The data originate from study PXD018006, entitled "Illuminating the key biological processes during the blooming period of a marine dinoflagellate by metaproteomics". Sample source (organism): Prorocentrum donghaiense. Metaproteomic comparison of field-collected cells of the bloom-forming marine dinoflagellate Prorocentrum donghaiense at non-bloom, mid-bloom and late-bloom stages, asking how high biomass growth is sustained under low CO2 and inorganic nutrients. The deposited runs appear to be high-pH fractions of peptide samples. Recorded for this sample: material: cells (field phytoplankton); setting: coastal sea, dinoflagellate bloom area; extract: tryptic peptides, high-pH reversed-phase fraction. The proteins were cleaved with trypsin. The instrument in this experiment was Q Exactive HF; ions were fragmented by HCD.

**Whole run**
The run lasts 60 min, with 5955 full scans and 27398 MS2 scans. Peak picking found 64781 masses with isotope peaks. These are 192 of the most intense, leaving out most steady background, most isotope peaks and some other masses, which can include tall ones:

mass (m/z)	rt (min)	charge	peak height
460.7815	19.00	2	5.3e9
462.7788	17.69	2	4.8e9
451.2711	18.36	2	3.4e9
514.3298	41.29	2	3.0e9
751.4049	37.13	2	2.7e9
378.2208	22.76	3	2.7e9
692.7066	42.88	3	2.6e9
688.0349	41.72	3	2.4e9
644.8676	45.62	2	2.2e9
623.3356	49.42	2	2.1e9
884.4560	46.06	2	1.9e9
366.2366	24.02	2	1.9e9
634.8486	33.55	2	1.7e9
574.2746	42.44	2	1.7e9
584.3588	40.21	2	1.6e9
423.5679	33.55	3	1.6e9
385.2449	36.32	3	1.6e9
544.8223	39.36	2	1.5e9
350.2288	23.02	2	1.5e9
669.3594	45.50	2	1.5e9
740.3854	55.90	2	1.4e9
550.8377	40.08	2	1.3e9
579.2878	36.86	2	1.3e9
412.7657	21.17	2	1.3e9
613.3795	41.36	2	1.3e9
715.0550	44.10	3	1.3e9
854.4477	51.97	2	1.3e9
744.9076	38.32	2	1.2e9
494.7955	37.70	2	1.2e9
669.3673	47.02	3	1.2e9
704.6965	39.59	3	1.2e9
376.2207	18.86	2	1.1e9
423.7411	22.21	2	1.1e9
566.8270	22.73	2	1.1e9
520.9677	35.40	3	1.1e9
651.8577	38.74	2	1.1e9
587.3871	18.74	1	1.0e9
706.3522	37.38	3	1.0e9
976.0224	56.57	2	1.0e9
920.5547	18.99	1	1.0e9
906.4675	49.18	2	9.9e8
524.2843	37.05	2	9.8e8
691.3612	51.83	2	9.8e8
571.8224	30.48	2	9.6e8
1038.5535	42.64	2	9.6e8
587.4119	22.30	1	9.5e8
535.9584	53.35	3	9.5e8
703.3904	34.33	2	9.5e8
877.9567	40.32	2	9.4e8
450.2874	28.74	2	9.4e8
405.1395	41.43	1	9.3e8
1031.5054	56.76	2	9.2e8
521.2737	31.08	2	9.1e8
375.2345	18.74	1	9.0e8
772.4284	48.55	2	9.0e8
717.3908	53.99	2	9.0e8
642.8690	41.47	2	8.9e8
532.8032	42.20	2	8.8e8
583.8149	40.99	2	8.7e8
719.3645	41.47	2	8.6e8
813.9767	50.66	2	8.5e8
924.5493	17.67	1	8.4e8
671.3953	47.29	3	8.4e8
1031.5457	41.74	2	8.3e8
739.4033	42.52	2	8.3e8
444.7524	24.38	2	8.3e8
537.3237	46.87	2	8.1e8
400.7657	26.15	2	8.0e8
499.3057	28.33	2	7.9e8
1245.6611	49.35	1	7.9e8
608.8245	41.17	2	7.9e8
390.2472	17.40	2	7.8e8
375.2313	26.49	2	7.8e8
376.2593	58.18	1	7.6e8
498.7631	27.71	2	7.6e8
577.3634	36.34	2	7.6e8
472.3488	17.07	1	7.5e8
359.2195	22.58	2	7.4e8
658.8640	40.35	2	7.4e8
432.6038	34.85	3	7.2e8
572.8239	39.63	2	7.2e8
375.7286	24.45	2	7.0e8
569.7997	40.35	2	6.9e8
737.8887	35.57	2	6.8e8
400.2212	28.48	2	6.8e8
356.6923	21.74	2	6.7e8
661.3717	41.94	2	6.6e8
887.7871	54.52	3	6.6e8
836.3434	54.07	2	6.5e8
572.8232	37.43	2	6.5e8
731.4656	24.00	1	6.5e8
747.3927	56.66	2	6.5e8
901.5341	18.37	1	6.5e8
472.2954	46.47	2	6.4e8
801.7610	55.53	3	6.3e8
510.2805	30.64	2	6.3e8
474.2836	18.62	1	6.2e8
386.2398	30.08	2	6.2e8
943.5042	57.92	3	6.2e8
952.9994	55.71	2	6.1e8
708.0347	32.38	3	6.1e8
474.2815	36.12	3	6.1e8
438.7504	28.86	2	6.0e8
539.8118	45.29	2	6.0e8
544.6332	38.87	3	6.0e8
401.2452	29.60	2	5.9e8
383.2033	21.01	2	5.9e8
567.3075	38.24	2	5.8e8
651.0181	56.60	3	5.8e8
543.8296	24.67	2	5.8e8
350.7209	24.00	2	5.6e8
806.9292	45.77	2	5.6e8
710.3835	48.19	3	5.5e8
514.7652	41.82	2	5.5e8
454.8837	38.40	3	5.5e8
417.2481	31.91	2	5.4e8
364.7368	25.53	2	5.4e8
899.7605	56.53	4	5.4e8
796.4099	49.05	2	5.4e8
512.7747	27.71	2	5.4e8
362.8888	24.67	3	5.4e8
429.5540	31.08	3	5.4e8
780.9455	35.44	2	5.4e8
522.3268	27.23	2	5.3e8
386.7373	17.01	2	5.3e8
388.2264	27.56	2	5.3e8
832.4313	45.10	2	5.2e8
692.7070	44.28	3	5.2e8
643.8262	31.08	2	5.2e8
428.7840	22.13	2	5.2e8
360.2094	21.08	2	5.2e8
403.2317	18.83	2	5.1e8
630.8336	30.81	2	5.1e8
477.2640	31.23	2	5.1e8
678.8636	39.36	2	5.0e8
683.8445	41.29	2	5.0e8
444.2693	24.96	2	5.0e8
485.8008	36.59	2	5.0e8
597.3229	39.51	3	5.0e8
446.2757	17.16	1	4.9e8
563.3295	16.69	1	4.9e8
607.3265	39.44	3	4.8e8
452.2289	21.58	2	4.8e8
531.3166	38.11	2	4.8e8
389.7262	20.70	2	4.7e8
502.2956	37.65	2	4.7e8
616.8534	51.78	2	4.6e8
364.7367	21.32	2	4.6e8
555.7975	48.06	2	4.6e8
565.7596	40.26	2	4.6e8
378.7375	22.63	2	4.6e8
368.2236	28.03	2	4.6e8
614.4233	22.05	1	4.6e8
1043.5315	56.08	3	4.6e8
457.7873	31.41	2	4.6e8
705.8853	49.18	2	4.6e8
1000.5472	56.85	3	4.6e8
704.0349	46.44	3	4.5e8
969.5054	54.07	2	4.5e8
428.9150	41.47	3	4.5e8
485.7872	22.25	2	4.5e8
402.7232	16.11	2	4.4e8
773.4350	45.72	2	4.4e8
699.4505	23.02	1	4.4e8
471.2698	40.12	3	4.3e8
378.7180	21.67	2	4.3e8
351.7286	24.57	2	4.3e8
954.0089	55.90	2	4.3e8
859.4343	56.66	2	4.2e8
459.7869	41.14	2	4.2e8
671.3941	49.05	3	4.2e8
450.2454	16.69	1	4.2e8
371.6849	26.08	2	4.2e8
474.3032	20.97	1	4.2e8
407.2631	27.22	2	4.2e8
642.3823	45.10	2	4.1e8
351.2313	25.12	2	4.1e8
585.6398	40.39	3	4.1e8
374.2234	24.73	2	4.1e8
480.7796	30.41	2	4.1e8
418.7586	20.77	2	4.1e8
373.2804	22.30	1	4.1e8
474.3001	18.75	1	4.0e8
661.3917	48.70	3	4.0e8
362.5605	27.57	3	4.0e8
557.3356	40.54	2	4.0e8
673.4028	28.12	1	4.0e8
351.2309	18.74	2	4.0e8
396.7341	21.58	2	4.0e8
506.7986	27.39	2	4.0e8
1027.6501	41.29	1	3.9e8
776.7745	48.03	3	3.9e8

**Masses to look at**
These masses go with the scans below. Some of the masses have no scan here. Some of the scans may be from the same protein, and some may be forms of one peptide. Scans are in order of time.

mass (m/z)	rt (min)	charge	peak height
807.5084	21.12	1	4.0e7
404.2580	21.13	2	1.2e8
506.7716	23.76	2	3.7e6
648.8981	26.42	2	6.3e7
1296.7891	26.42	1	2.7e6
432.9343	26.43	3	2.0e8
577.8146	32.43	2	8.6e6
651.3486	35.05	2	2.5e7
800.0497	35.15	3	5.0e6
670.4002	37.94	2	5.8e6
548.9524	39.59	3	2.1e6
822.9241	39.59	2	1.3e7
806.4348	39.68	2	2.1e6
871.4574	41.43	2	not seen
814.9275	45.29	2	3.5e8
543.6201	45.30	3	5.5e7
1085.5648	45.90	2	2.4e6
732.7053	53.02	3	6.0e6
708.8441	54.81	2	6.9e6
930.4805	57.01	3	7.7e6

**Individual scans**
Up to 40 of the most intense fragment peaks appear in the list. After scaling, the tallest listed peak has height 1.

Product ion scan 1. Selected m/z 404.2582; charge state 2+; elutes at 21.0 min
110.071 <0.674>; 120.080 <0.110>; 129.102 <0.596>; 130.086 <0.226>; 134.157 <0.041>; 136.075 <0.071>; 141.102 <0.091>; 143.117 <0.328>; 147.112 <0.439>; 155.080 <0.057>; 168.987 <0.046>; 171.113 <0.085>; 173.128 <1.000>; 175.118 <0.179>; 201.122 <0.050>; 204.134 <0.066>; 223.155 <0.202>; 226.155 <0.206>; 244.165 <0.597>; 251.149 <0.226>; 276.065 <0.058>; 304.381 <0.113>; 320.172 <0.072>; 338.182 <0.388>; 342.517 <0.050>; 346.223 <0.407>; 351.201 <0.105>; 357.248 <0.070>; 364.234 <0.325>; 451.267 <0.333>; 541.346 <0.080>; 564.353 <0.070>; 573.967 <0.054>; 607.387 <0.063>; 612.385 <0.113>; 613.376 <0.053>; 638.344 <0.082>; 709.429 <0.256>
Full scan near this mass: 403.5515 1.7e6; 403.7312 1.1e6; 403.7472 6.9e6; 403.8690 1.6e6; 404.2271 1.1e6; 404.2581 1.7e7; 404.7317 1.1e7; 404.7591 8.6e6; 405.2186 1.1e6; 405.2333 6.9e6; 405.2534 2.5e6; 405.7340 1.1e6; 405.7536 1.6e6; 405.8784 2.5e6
Leading candidate: SIHIIPK [95%]
From: Pyruvate kinase (PCOR1329_LOCUS84271, A0ABN9YET0, Prorocentrum cordatum)
Fragment assignments:
110.071 imm. H
129.102 y1-H2O
130.086 y1-NH3
147.112 y1
173.128 a2
201.122 b2
223.155 int. IH-CO
226.155 y2-H2O
244.165 y2
251.149 int. IH
320.172 b3-H2O
338.182 b3
357.248 y3
364.234 int. IHI
451.267 b4
564.353 b5
607.387 y5

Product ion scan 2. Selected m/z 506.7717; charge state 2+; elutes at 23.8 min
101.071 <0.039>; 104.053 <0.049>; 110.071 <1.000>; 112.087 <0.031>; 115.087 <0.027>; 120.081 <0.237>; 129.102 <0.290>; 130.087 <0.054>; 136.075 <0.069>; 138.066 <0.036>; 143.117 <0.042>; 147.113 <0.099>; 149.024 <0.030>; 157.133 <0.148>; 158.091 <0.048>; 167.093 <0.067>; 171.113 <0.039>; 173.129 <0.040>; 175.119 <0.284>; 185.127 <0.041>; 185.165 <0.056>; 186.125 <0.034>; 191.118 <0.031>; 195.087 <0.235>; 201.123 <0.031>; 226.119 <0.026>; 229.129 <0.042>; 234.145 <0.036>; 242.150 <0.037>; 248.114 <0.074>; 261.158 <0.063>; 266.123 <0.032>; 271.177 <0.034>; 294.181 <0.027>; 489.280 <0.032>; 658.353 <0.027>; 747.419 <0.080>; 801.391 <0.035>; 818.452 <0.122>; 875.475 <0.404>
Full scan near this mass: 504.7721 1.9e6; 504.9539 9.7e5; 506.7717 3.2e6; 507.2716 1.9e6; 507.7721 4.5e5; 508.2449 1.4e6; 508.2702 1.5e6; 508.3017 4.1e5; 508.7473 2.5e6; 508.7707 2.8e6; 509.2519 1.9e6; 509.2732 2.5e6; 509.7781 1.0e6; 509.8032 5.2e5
Leading candidate: HGASMLQLR [98%]
From: Uncharacterized protein (PCOR1329_LOCUS30083, A0ABN9SJD3, Prorocentrum cordatum)
Fragment assignments:
101.071 imm. Q
104.053 imm. M
110.071 imm. H
112.087 imm. R-NH3
158.091 y1-NH3
167.093 a2
175.119 y1
195.087 b2
242.150 int. LQ
248.114 b3-H2O
266.123 b3
271.177 y2-NH3
747.419 y6
818.452 y7
875.475 y8

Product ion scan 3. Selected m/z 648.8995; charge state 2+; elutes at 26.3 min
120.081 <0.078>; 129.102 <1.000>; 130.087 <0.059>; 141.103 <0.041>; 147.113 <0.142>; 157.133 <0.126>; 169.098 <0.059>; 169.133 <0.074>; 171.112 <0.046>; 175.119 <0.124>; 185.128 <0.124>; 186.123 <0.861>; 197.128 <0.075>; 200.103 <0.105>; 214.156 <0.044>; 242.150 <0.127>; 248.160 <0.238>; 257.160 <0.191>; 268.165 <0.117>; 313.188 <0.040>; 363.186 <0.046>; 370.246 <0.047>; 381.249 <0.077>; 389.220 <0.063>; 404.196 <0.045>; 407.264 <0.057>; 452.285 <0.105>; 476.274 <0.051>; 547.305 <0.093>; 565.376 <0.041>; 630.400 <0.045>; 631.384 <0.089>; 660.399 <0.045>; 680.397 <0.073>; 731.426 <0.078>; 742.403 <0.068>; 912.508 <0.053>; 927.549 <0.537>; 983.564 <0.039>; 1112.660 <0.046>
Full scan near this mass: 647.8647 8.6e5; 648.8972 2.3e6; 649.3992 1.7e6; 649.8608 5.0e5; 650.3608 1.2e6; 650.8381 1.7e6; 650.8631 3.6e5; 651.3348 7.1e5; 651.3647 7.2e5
Leading candidate: IAGKPVAIALDTK [99%]
From: Pyruvate kinase (PCOR1329_LOCUS84271, A0ABN9YET0, Prorocentrum cordatum)
Fragment assignments:
129.102 y1-H2O
130.087 y1-NH3
147.113 y1
157.133 a2
185.128 b2
214.156 a3
242.150 b3
248.160 y2
257.160 int. AGK
268.165 int. PVA
363.186 y3
370.246 b4
381.249 int. PVAI
452.285 int. PVAIA
476.274 y4
547.305 y5
660.399 y6
731.426 y7
927.549 y9
1112.660 y11

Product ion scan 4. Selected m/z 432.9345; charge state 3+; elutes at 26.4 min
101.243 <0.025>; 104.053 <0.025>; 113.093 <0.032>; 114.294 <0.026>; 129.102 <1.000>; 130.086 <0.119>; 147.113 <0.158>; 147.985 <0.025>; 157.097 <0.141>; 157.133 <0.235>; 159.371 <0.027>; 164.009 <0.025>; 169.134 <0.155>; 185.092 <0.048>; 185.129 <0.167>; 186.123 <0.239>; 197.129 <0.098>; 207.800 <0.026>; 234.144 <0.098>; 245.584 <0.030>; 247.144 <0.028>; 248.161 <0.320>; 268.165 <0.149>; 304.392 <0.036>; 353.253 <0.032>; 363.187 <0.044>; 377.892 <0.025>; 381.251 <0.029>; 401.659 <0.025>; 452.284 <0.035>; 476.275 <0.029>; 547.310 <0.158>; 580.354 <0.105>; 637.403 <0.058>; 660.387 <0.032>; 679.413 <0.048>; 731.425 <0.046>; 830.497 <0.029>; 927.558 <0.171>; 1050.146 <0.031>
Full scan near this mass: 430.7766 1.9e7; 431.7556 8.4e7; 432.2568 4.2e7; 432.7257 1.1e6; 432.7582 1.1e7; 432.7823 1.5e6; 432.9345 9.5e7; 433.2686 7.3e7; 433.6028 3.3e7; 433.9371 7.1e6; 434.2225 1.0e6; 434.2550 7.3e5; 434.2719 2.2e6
Same neutral mass as scan 3, in a different charge state and at about the same time. Shared peaks include scan 3's y1, y2, y3, y4, y5, y6, y7 and y9.
Leading candidate: IAGKPVAIALDTK [99%]
From: Pyruvate kinase (PCOR1329_LOCUS84271, A0ABN9YET0, Prorocentrum cordatum)
Fragment assignments:
129.102 y1-H2O
130.086 y1-NH3
147.113 y1
157.133 a2
185.129 b2
248.161 y2
268.165 int. PVA
363.187 y3
381.251 int. PVAI
452.284 int. PVAIA
476.275 y4
547.310 y5
637.403 b7
660.387 y6
731.425 y7
830.497 y8
927.558 y9

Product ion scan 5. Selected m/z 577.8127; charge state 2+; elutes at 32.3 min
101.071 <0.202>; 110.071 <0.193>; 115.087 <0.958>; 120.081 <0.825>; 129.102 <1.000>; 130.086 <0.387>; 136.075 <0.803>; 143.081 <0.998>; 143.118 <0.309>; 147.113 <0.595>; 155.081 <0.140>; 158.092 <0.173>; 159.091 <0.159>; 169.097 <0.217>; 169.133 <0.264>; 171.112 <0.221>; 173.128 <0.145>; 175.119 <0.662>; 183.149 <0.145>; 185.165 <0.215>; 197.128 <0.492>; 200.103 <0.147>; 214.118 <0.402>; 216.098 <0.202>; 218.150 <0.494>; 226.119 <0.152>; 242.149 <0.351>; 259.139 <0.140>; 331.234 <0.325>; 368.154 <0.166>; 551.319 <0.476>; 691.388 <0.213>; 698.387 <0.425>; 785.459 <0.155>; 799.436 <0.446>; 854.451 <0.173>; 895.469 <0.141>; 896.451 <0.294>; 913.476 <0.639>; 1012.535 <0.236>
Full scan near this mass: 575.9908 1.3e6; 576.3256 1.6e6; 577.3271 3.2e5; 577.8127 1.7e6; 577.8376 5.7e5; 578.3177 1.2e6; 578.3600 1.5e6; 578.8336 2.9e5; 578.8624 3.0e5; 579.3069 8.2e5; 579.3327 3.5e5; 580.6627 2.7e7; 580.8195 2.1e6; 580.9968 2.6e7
Leading candidate: AAVNTFGYIAK [99%]
From: Splicing factor 3B subunit 1 (PCOR1329_LOCUS85685, A0ABN9YGS2, Prorocentrum cordatum)
Fragment assignments:
115.087 a2
120.081 imm. F
129.102 y1-H2O
130.086 y1-NH3
136.075 imm. Y
143.081 b2
143.118 int. AV-CO
147.113 y1
171.112 int. AV
214.118 int. VN
216.098 int. NT
218.150 y2
242.149 b3
331.234 y3
551.319 y5
698.387 y6
799.436 y7
895.469 y8-H2O
896.451 y8-NH3
913.476 y8

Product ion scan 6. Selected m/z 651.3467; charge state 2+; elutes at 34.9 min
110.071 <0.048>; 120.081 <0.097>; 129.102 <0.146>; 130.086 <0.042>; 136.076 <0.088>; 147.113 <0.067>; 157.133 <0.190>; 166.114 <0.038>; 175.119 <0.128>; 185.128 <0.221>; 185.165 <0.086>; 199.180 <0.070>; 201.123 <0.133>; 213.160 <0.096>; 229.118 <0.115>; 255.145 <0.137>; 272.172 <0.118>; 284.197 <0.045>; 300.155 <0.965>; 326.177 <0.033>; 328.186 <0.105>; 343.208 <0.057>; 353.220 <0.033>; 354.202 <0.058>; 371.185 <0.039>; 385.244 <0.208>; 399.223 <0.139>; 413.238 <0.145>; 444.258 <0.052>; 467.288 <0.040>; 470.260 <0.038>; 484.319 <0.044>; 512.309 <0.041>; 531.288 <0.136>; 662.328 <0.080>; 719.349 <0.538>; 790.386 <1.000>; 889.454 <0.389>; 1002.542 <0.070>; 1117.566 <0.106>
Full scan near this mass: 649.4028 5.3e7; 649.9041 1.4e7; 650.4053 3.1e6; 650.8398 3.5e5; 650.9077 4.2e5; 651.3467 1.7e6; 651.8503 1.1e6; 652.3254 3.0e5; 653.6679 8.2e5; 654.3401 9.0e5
Leading candidate: LADLVAGMSTAPR [99%]
From: Lon N-terminal domain-containing protein (PCOR1329_LOCUS26295, A0ABN9S3W6, Prorocentrum cordatum)
Fragment assignments:
157.133 a2
175.119 y1
185.128 b2
185.165 int. LV-CO
201.123 int. DL-CO
213.160 int. LV
229.118 int. DL
255.145 y2-NH3
272.172 y2
284.197 int. LVA
300.155 b3
328.186 int. DLV
343.208 y3
385.244 a4
399.223 int. ADLV
413.238 b4
444.258 y4
512.309 b5
531.288 y5
662.328 y6
719.349 y7
790.386 y8
889.454 y9
1002.542 y10
1117.566 y11

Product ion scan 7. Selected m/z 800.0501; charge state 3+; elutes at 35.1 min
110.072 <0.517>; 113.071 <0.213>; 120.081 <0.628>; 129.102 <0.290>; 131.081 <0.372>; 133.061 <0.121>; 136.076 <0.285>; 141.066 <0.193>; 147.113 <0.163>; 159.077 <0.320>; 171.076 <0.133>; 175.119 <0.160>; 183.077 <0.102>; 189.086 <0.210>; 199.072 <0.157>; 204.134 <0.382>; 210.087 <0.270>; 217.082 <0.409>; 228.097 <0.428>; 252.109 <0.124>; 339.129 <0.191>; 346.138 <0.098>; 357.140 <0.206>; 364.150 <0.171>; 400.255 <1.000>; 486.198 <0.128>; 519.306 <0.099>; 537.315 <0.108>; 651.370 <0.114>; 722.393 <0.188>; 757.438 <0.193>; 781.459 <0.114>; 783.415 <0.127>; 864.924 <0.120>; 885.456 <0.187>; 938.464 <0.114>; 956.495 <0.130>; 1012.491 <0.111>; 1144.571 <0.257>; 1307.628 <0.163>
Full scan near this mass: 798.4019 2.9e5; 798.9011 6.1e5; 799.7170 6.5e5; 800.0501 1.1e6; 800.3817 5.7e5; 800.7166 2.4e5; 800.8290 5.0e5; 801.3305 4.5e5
Leading candidate: GTSEFFGLNHYSTAYANHPVGK at M+1 [99%]
From: Beta-glucosidase (PCOR1329_LOCUS9162, A0ABN9Q638, Prorocentrum cordatum)
Fragment assignments:
110.072 imm. H
120.081 imm. F
129.102 y1-H2O
131.081 a2
136.076 imm. Y
141.066 b2-H2O
147.113 y1
159.077 b2
171.076 int. TS-H2O
189.086 int. TS
199.072 int. SE-H2O
204.134 y2
217.082 int. SE
228.097 b3-H2O
252.109 int. NH
346.138 int. SEF-H2O
357.140 b4-H2O
364.150 int. SEF
400.255 y4
537.315 y5
722.393 y7
864.924 y16 2+
885.456 y8
938.464 y17 2+
956.495 y9
1144.571 y11
1307.628 y12

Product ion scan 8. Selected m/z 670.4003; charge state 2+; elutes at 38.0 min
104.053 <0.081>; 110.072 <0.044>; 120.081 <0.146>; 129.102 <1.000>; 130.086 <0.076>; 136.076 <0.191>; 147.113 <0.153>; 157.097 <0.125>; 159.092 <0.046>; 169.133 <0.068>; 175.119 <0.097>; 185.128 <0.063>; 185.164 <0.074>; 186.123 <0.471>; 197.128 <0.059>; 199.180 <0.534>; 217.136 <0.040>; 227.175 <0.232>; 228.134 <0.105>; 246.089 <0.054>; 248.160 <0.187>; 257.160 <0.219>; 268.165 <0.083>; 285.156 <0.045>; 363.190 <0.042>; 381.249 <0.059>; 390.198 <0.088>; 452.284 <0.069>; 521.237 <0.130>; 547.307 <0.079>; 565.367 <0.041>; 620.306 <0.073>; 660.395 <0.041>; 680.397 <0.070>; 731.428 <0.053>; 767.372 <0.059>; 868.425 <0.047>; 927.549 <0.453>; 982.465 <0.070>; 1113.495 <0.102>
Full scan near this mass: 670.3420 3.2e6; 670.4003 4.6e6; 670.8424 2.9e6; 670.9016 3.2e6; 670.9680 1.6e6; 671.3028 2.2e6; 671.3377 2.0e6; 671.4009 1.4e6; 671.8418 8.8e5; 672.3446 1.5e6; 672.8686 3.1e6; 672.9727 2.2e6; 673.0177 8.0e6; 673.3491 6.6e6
Against scan 3, this peptide measures about 43.00 Da heavier. Shared peaks include that scan's y1, y2, y3, y5, y6, y7 and y9. Shifted by that mass: scan 3's b2 to 228.134, b3 to 285.156.
Leading candidate: (+43.01)-IAGKPVAIALDTK [90%]
From: Pyruvate kinase (PCOR1329_LOCUS84271, A0ABN9YET0, Prorocentrum cordatum)
Fragment assignments:
129.102 a1
130.086 y1-NH3
147.113 y1
157.097 b1
169.133 int. PV-CO
185.128 int. AI
186.123 int. GK
197.128 int. PV
228.134 b2
248.160 y2
257.160 a3
268.165 int. PVA
285.156 b3
363.190 y3
381.249 int. PVAI
452.284 int. PVAIA
547.307 y5
565.367 int. PVAIAL
660.395 y6
731.428 y7
927.549 y9

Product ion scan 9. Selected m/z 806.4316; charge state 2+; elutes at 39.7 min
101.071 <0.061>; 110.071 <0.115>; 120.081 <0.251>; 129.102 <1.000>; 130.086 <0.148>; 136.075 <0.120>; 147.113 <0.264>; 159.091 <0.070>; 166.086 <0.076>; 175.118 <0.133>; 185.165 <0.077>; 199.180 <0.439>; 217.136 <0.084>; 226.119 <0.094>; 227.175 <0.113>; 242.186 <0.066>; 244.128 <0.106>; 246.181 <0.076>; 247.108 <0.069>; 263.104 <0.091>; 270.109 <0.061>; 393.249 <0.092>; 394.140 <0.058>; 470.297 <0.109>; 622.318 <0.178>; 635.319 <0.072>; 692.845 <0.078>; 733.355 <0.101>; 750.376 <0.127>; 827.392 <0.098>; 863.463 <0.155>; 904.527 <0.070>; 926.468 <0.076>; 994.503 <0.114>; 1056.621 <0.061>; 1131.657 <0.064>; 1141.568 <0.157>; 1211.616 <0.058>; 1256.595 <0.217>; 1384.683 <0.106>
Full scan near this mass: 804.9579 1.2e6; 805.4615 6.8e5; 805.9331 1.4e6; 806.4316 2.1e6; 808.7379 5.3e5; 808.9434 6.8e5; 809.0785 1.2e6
Leading candidate: IIKDFMIQGGDFVK at M+1 [99%]
From: peptidylprolyl isomerase (PCOR1329_LOCUS5908, A0ABN9PTU8, Prorocentrum cordatum)
Fragment assignments:
101.071 imm. Q
120.081 imm. F
129.102 y1-H2O
130.086 y1-NH3
147.113 y1
199.180 a2
227.175 b2
242.186 int. IK
244.128 int. KD
246.181 y2
263.104 int. DF
393.249 y3
394.140 int. DFM
470.297 b4
622.318 y6
692.845 y12 2+
733.355 y7-NH3
750.376 y7
863.463 y8
994.503 y9
1141.568 y10
1256.595 y11
1384.683 y12

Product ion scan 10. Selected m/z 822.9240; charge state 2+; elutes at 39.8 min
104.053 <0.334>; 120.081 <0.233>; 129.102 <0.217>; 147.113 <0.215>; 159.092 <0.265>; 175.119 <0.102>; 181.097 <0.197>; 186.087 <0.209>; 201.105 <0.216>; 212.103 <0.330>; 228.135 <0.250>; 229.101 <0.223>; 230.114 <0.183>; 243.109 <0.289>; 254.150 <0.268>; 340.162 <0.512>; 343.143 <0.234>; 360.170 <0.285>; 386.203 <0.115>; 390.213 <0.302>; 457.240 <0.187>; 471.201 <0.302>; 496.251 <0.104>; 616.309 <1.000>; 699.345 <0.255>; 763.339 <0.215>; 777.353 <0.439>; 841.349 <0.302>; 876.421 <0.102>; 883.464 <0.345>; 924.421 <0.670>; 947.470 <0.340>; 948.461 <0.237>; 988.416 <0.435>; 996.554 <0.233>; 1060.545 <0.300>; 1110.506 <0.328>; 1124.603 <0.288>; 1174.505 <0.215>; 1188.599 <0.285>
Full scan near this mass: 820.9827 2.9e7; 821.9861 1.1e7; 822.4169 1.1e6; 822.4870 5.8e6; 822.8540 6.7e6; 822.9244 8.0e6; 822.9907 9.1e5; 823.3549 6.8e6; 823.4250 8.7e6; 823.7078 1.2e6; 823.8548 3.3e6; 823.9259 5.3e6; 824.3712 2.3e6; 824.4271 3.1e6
Leading candidate: ASLNAGAIAIM(+15.99)PEGWK [99%]
From: Cytochrome f large domain-containing protein (PCOR1329_LOCUS56077, A0ABN9VA25, Prorocentrum cordatum)
Fragment assignments:
104.053 imm. M
129.102 y1-H2O
147.113 y1
159.092 imm. W
243.109 int. NAG
254.150 b3-H2O
386.203 b4
390.213 y3
457.240 b5
496.251 b6-H2O
616.309 y5
699.345 y6-CH4SO
763.339 y6
876.421 y7
883.464 y8-CH4SO
947.470 y8
996.554 y9-CH4SO
1060.545 y9
1124.603 y11-CH4SO
1188.599 y11

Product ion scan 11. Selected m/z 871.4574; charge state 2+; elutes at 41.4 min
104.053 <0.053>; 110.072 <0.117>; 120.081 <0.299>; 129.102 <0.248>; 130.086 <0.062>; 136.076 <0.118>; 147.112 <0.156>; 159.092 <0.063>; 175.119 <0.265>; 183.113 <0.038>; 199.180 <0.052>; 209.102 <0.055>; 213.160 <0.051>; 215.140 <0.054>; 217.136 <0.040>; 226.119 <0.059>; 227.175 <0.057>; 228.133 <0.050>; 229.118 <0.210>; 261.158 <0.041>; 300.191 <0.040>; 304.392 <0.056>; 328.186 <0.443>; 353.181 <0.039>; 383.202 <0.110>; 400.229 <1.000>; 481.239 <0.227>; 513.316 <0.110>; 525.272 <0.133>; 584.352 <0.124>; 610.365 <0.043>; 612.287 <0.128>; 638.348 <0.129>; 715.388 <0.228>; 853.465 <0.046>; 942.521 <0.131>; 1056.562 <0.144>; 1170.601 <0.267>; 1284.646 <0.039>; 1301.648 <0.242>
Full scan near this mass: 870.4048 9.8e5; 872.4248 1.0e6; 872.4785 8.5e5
Leading candidate: IDVLMNNAGVMAIPQR [99%]
From: Protochlorophyllide reductase (PCOR1329_LOCUS57870, A0ABN9VHT7, Prorocentrum cordatum)
Fragment assignments:
104.053 imm. M
175.119 y1
213.160 int. VL
226.119 int. PQ
228.133 int. AGV
229.118 b2
300.191 a3
328.186 b3
383.202 y3-NH3
400.229 y3
513.316 y4
584.352 y5
715.388 y6
942.521 y9
1056.562 y10
1170.601 y11
1301.648 y12

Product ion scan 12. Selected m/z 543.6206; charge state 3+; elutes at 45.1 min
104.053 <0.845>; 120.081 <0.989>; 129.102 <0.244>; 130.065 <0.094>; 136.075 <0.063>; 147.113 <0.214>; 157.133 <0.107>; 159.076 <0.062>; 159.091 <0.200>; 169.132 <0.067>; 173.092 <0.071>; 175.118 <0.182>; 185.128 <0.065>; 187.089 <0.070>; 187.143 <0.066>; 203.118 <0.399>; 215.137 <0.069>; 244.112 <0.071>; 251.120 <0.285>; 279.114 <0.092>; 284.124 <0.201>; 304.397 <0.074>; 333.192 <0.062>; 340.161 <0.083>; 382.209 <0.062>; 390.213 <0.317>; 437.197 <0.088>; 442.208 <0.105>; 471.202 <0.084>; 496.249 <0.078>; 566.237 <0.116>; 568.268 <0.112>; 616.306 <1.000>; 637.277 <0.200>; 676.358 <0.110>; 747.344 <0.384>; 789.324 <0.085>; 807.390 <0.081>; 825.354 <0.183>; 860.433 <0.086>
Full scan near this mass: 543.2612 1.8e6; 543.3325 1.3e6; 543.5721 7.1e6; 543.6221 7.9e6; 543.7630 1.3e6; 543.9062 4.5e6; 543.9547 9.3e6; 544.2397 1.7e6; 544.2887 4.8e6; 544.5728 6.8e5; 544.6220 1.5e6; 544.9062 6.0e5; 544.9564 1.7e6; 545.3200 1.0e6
Compared with scan 10, the neutral mass is about 15.99 Da lighter. Recurring here: scan 10's y1, y3 and y5. Moved by the same mass: scan 10's y6 to 747.344, y7 to 860.433.
Leading candidate: ASLNAGAIAIMPEGWK [90%]
From: Cytochrome f large domain-containing protein (PCOR1329_LOCUS56077, A0ABN9VA25, Prorocentrum cordatum)
Fragment assignments:
104.053 imm. M
129.102 y1-H2O
147.113 y1
157.133 int. AI-CO
159.076 b2
159.091 imm. W
185.128 int. AI
284.124 int. PEG
333.192 y2
390.213 y3
496.249 b6-H2O
568.268 b7-NH3
616.306 y5
747.344 y6
860.433 y7

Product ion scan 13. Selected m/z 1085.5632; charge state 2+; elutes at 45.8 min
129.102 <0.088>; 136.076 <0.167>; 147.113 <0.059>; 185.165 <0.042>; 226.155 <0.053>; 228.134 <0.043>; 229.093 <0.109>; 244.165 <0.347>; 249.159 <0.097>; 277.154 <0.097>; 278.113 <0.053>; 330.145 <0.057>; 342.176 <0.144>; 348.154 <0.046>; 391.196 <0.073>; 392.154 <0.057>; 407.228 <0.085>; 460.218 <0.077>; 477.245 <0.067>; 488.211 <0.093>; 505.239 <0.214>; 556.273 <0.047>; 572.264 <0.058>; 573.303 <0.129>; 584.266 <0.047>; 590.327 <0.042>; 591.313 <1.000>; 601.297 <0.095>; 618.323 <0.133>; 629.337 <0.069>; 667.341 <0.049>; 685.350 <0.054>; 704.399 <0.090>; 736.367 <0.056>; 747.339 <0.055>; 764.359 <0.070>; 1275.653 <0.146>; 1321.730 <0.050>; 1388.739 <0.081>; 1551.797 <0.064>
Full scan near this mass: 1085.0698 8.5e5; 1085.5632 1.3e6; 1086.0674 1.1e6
Leading candidate: LYNNLYIGSQDALIPSYPK at M+1 [99%]
From: Splicing factor 3B subunit 1 (PCOR1329_LOCUS85685, A0ABN9YGS2, Prorocentrum cordatum)
Fragment assignments:
129.102 y1-H2O
136.076 imm. Y
147.113 y1
226.155 y2-H2O
228.134 int. NL
229.093 int. NN
244.165 y2
249.159 a2
277.154 b2
278.113 int. YN
330.145 int. PSY-H2O
342.176 int. NNL
348.154 int. PSY
391.196 b3
392.154 int. YNN
407.228 y3
477.245 a4
488.211 b4-NH3
505.239 b4
573.303 y5-H2O
590.327 a5
591.313 y5
601.297 b5-NH3
618.323 b5
704.399 y6
764.359 b6-NH3
1275.653 y12
1388.739 y13
1551.797 y14

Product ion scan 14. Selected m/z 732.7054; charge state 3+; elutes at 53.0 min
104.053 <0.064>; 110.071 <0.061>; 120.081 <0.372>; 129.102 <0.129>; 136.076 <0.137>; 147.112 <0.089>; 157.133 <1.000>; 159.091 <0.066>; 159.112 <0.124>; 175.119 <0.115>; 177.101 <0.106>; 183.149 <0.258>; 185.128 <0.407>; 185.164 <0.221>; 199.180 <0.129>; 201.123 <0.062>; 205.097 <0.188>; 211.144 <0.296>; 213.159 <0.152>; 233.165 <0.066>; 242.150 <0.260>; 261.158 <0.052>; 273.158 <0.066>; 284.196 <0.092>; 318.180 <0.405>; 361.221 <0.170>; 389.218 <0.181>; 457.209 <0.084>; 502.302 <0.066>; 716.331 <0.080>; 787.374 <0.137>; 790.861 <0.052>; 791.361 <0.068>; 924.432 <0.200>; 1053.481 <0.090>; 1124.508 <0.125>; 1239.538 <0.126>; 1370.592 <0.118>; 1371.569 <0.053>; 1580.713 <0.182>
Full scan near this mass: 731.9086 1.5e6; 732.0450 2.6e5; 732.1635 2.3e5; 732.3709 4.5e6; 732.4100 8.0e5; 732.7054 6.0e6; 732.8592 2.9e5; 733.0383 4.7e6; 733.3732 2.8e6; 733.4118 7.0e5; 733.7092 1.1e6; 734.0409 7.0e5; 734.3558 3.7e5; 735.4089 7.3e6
Leading candidate: AIGFIIPLMDAEHANYYTR at M+1 [99%]
From: Splicing factor 3B subunit 1 (PCOR1329_LOCUS85685, A0ABN9YGS2, Prorocentrum cordatum)
Fragment assignments:
104.053 imm. M
110.071 imm. H
120.081 imm. F
136.076 imm. Y
157.133 a2
175.119 y1
177.101 int. GF-CO
183.149 int. IP-CO
185.128 b2
205.097 int. GF
211.144 int. IP
233.165 int. FI-CO
242.150 b3
261.158 int. FI
318.180 int. IGF
361.221 a4
389.218 b4
457.209 int. PLMD
502.302 b5
716.331 y5
787.374 y6
790.861 y13 2+
791.361 y13 2+ 13C
924.432 y7
1053.481 y8
1124.508 y9
1239.538 y10
1580.713 y13

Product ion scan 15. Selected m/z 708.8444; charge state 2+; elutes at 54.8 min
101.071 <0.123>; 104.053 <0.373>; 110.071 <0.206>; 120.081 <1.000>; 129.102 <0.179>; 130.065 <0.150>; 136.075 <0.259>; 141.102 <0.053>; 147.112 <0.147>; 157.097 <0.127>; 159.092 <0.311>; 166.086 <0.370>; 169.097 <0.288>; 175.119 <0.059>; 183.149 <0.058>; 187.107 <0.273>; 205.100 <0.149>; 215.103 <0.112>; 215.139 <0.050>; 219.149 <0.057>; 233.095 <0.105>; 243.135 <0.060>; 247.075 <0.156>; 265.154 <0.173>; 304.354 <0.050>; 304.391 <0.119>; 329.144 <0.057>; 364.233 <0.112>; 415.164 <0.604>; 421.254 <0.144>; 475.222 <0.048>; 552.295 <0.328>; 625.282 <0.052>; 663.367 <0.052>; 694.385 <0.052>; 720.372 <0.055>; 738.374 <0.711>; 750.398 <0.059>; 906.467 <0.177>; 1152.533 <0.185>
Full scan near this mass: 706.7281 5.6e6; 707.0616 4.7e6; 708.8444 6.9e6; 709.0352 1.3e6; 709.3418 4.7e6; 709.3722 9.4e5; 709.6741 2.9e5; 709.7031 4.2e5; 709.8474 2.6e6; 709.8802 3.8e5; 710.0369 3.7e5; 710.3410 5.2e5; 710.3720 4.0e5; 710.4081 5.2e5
Leading candidate: LLHGMWPAMDVF [99%]
From: Rieske domain-containing protein (PCOR1329_LOCUS39084, A0ABN9TH60, Prorocentrum cordatum)
Fragment assignments:
104.053 imm. M
110.071 imm. H
120.081 imm. F
141.102 int. PA-CO
159.092 imm. W
166.086 y1
169.097 int. PA
187.107 int. DV-CO
215.103 int. DV
247.075 int. MD
265.154 y2
364.233 b3
415.164 int. PAMD
421.254 b4
552.295 b5
738.374 b6
906.467 b8
1152.533 b10

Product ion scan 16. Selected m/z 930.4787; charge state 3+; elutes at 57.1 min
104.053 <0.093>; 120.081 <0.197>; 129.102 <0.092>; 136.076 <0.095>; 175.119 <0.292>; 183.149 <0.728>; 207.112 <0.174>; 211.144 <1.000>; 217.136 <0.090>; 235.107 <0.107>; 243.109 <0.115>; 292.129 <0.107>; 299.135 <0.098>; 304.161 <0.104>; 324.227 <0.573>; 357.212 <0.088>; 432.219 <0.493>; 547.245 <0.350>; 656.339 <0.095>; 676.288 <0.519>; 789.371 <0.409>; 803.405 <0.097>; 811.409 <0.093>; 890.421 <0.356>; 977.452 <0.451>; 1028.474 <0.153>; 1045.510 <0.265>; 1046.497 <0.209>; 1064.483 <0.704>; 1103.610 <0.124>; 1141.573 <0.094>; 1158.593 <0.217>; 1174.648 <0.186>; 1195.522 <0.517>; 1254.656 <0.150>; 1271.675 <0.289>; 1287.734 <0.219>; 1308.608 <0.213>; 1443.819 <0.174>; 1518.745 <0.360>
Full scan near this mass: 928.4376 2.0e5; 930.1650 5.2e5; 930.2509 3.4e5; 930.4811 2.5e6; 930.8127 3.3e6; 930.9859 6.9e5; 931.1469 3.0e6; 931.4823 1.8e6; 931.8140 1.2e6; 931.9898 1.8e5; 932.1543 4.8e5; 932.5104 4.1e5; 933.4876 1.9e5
Leading candidate: SFGPGPLFNQILPLLMSSTLEDQER [99%]
From: Splicing factor 3B subunit 1 (PCOR1329_LOCUS85685, A0ABN9YGS2, Prorocentrum cordatum)
Fragment assignments:
104.053 imm. M
120.081 imm. F
175.119 y1
183.149 int. PL-CO
207.112 a2
211.144 int. PL
235.107 b2
243.109 int. NQ
292.129 b3
304.161 y2
324.227 int. ILP
432.219 y3
547.245 y4
656.339 b7
676.288 y5
789.371 y6
803.405 b8
890.421 y7
977.452 y8
1028.474 b10-NH3
1045.510 b10
1064.483 y9
1141.573 b11-NH3
1158.593 b11
1195.522 y10
1254.656 b12-NH3
1271.675 b12
1308.608 y11
1518.745 y13

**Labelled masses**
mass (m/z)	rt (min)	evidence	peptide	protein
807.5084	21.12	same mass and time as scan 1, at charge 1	SIHIIPK	Pyruvate kinase (A0ABN9YET0)
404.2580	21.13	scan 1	SIHIIPK	Pyruvate kinase (A0ABN9YET0)
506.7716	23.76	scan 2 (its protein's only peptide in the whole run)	HGASMLQLR	Uncharacterized protein (A0ABN9SJD3) (rests on one peptide)
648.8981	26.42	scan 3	IAGKPVAIALDTK	Pyruvate kinase (A0ABN9YET0)
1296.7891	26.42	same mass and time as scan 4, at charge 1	IAGKPVAIALDTK	Pyruvate kinase (A0ABN9YET0)
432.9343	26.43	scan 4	IAGKPVAIALDTK	Pyruvate kinase (A0ABN9YET0)
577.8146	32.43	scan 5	AAVNTFGYIAK	Splicing factor 3B subunit 1 (A0ABN9YGS2)
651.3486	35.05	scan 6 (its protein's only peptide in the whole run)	LADLVAGMSTAPR	Lon N-terminal domain-containing protein (A0ABN9S3W6) (rests on one peptide)
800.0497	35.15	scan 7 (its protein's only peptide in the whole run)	GTSEFFGLNHYSTAYANHPVGK at M+1	Beta-glucosidase (A0ABN9Q638) (rests on one peptide)
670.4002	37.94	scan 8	(+43.01)-IAGKPVAIALDTK	Pyruvate kinase (A0ABN9YET0)
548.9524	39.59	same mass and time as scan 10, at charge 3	ASLNAGAIAIM(+15.99)PEGWK	Cytochrome f large domain-containing protein (A0ABN9VA25)
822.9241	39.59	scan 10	ASLNAGAIAIM(+15.99)PEGWK	Cytochrome f large domain-containing protein (A0ABN9VA25)
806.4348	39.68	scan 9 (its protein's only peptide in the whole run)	IIKDFMIQGGDFVK at M+1	peptidylprolyl isomerase (A0ABN9PTU8) (rests on one peptide)
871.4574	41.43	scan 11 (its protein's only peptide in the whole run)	IDVLMNNAGVMAIPQR	Protochlorophyllide reductase (A0ABN9VHT7) (rests on one peptide)
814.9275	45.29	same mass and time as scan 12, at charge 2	ASLNAGAIAIMPEGWK	Cytochrome f large domain-containing protein (A0ABN9VA25)
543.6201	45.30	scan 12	ASLNAGAIAIMPEGWK	Cytochrome f large domain-containing protein (A0ABN9VA25)
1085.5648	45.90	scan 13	LYNNLYIGSQDALIPSYPK at M+1	Splicing factor 3B subunit 1 (A0ABN9YGS2)
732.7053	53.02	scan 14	AIGFIIPLMDAEHANYYTR at M+1	Splicing factor 3B subunit 1 (A0ABN9YGS2)
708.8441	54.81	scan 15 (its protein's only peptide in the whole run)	LLHGMWPAMDVF	Rieske domain-containing protein (A0ABN9TH60) (rests on one peptide)
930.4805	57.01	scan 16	SFGPGPLFNQILPLLMSSTLEDQER	Splicing factor 3B subunit 1 (A0ABN9YGS2)

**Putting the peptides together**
- Scans 1, 3, 4 and 8: 2 peptides of Pyruvate kinase (PCOR1329_LOCUS84271, A0ABN9YET0, Prorocentrum cordatum). These scans cover residues 109-121 and 267-273 of its 531 residues.
- Scans 5, 13, 14 and 16: 4 peptides of Splicing factor 3B subunit 1 (PCOR1329_LOCUS85685, A0ABN9YGS2, Prorocentrum cordatum). These scans cover residues 476-500, 700-718, 1028-1038 and 1220-1238 of its 1256 residues.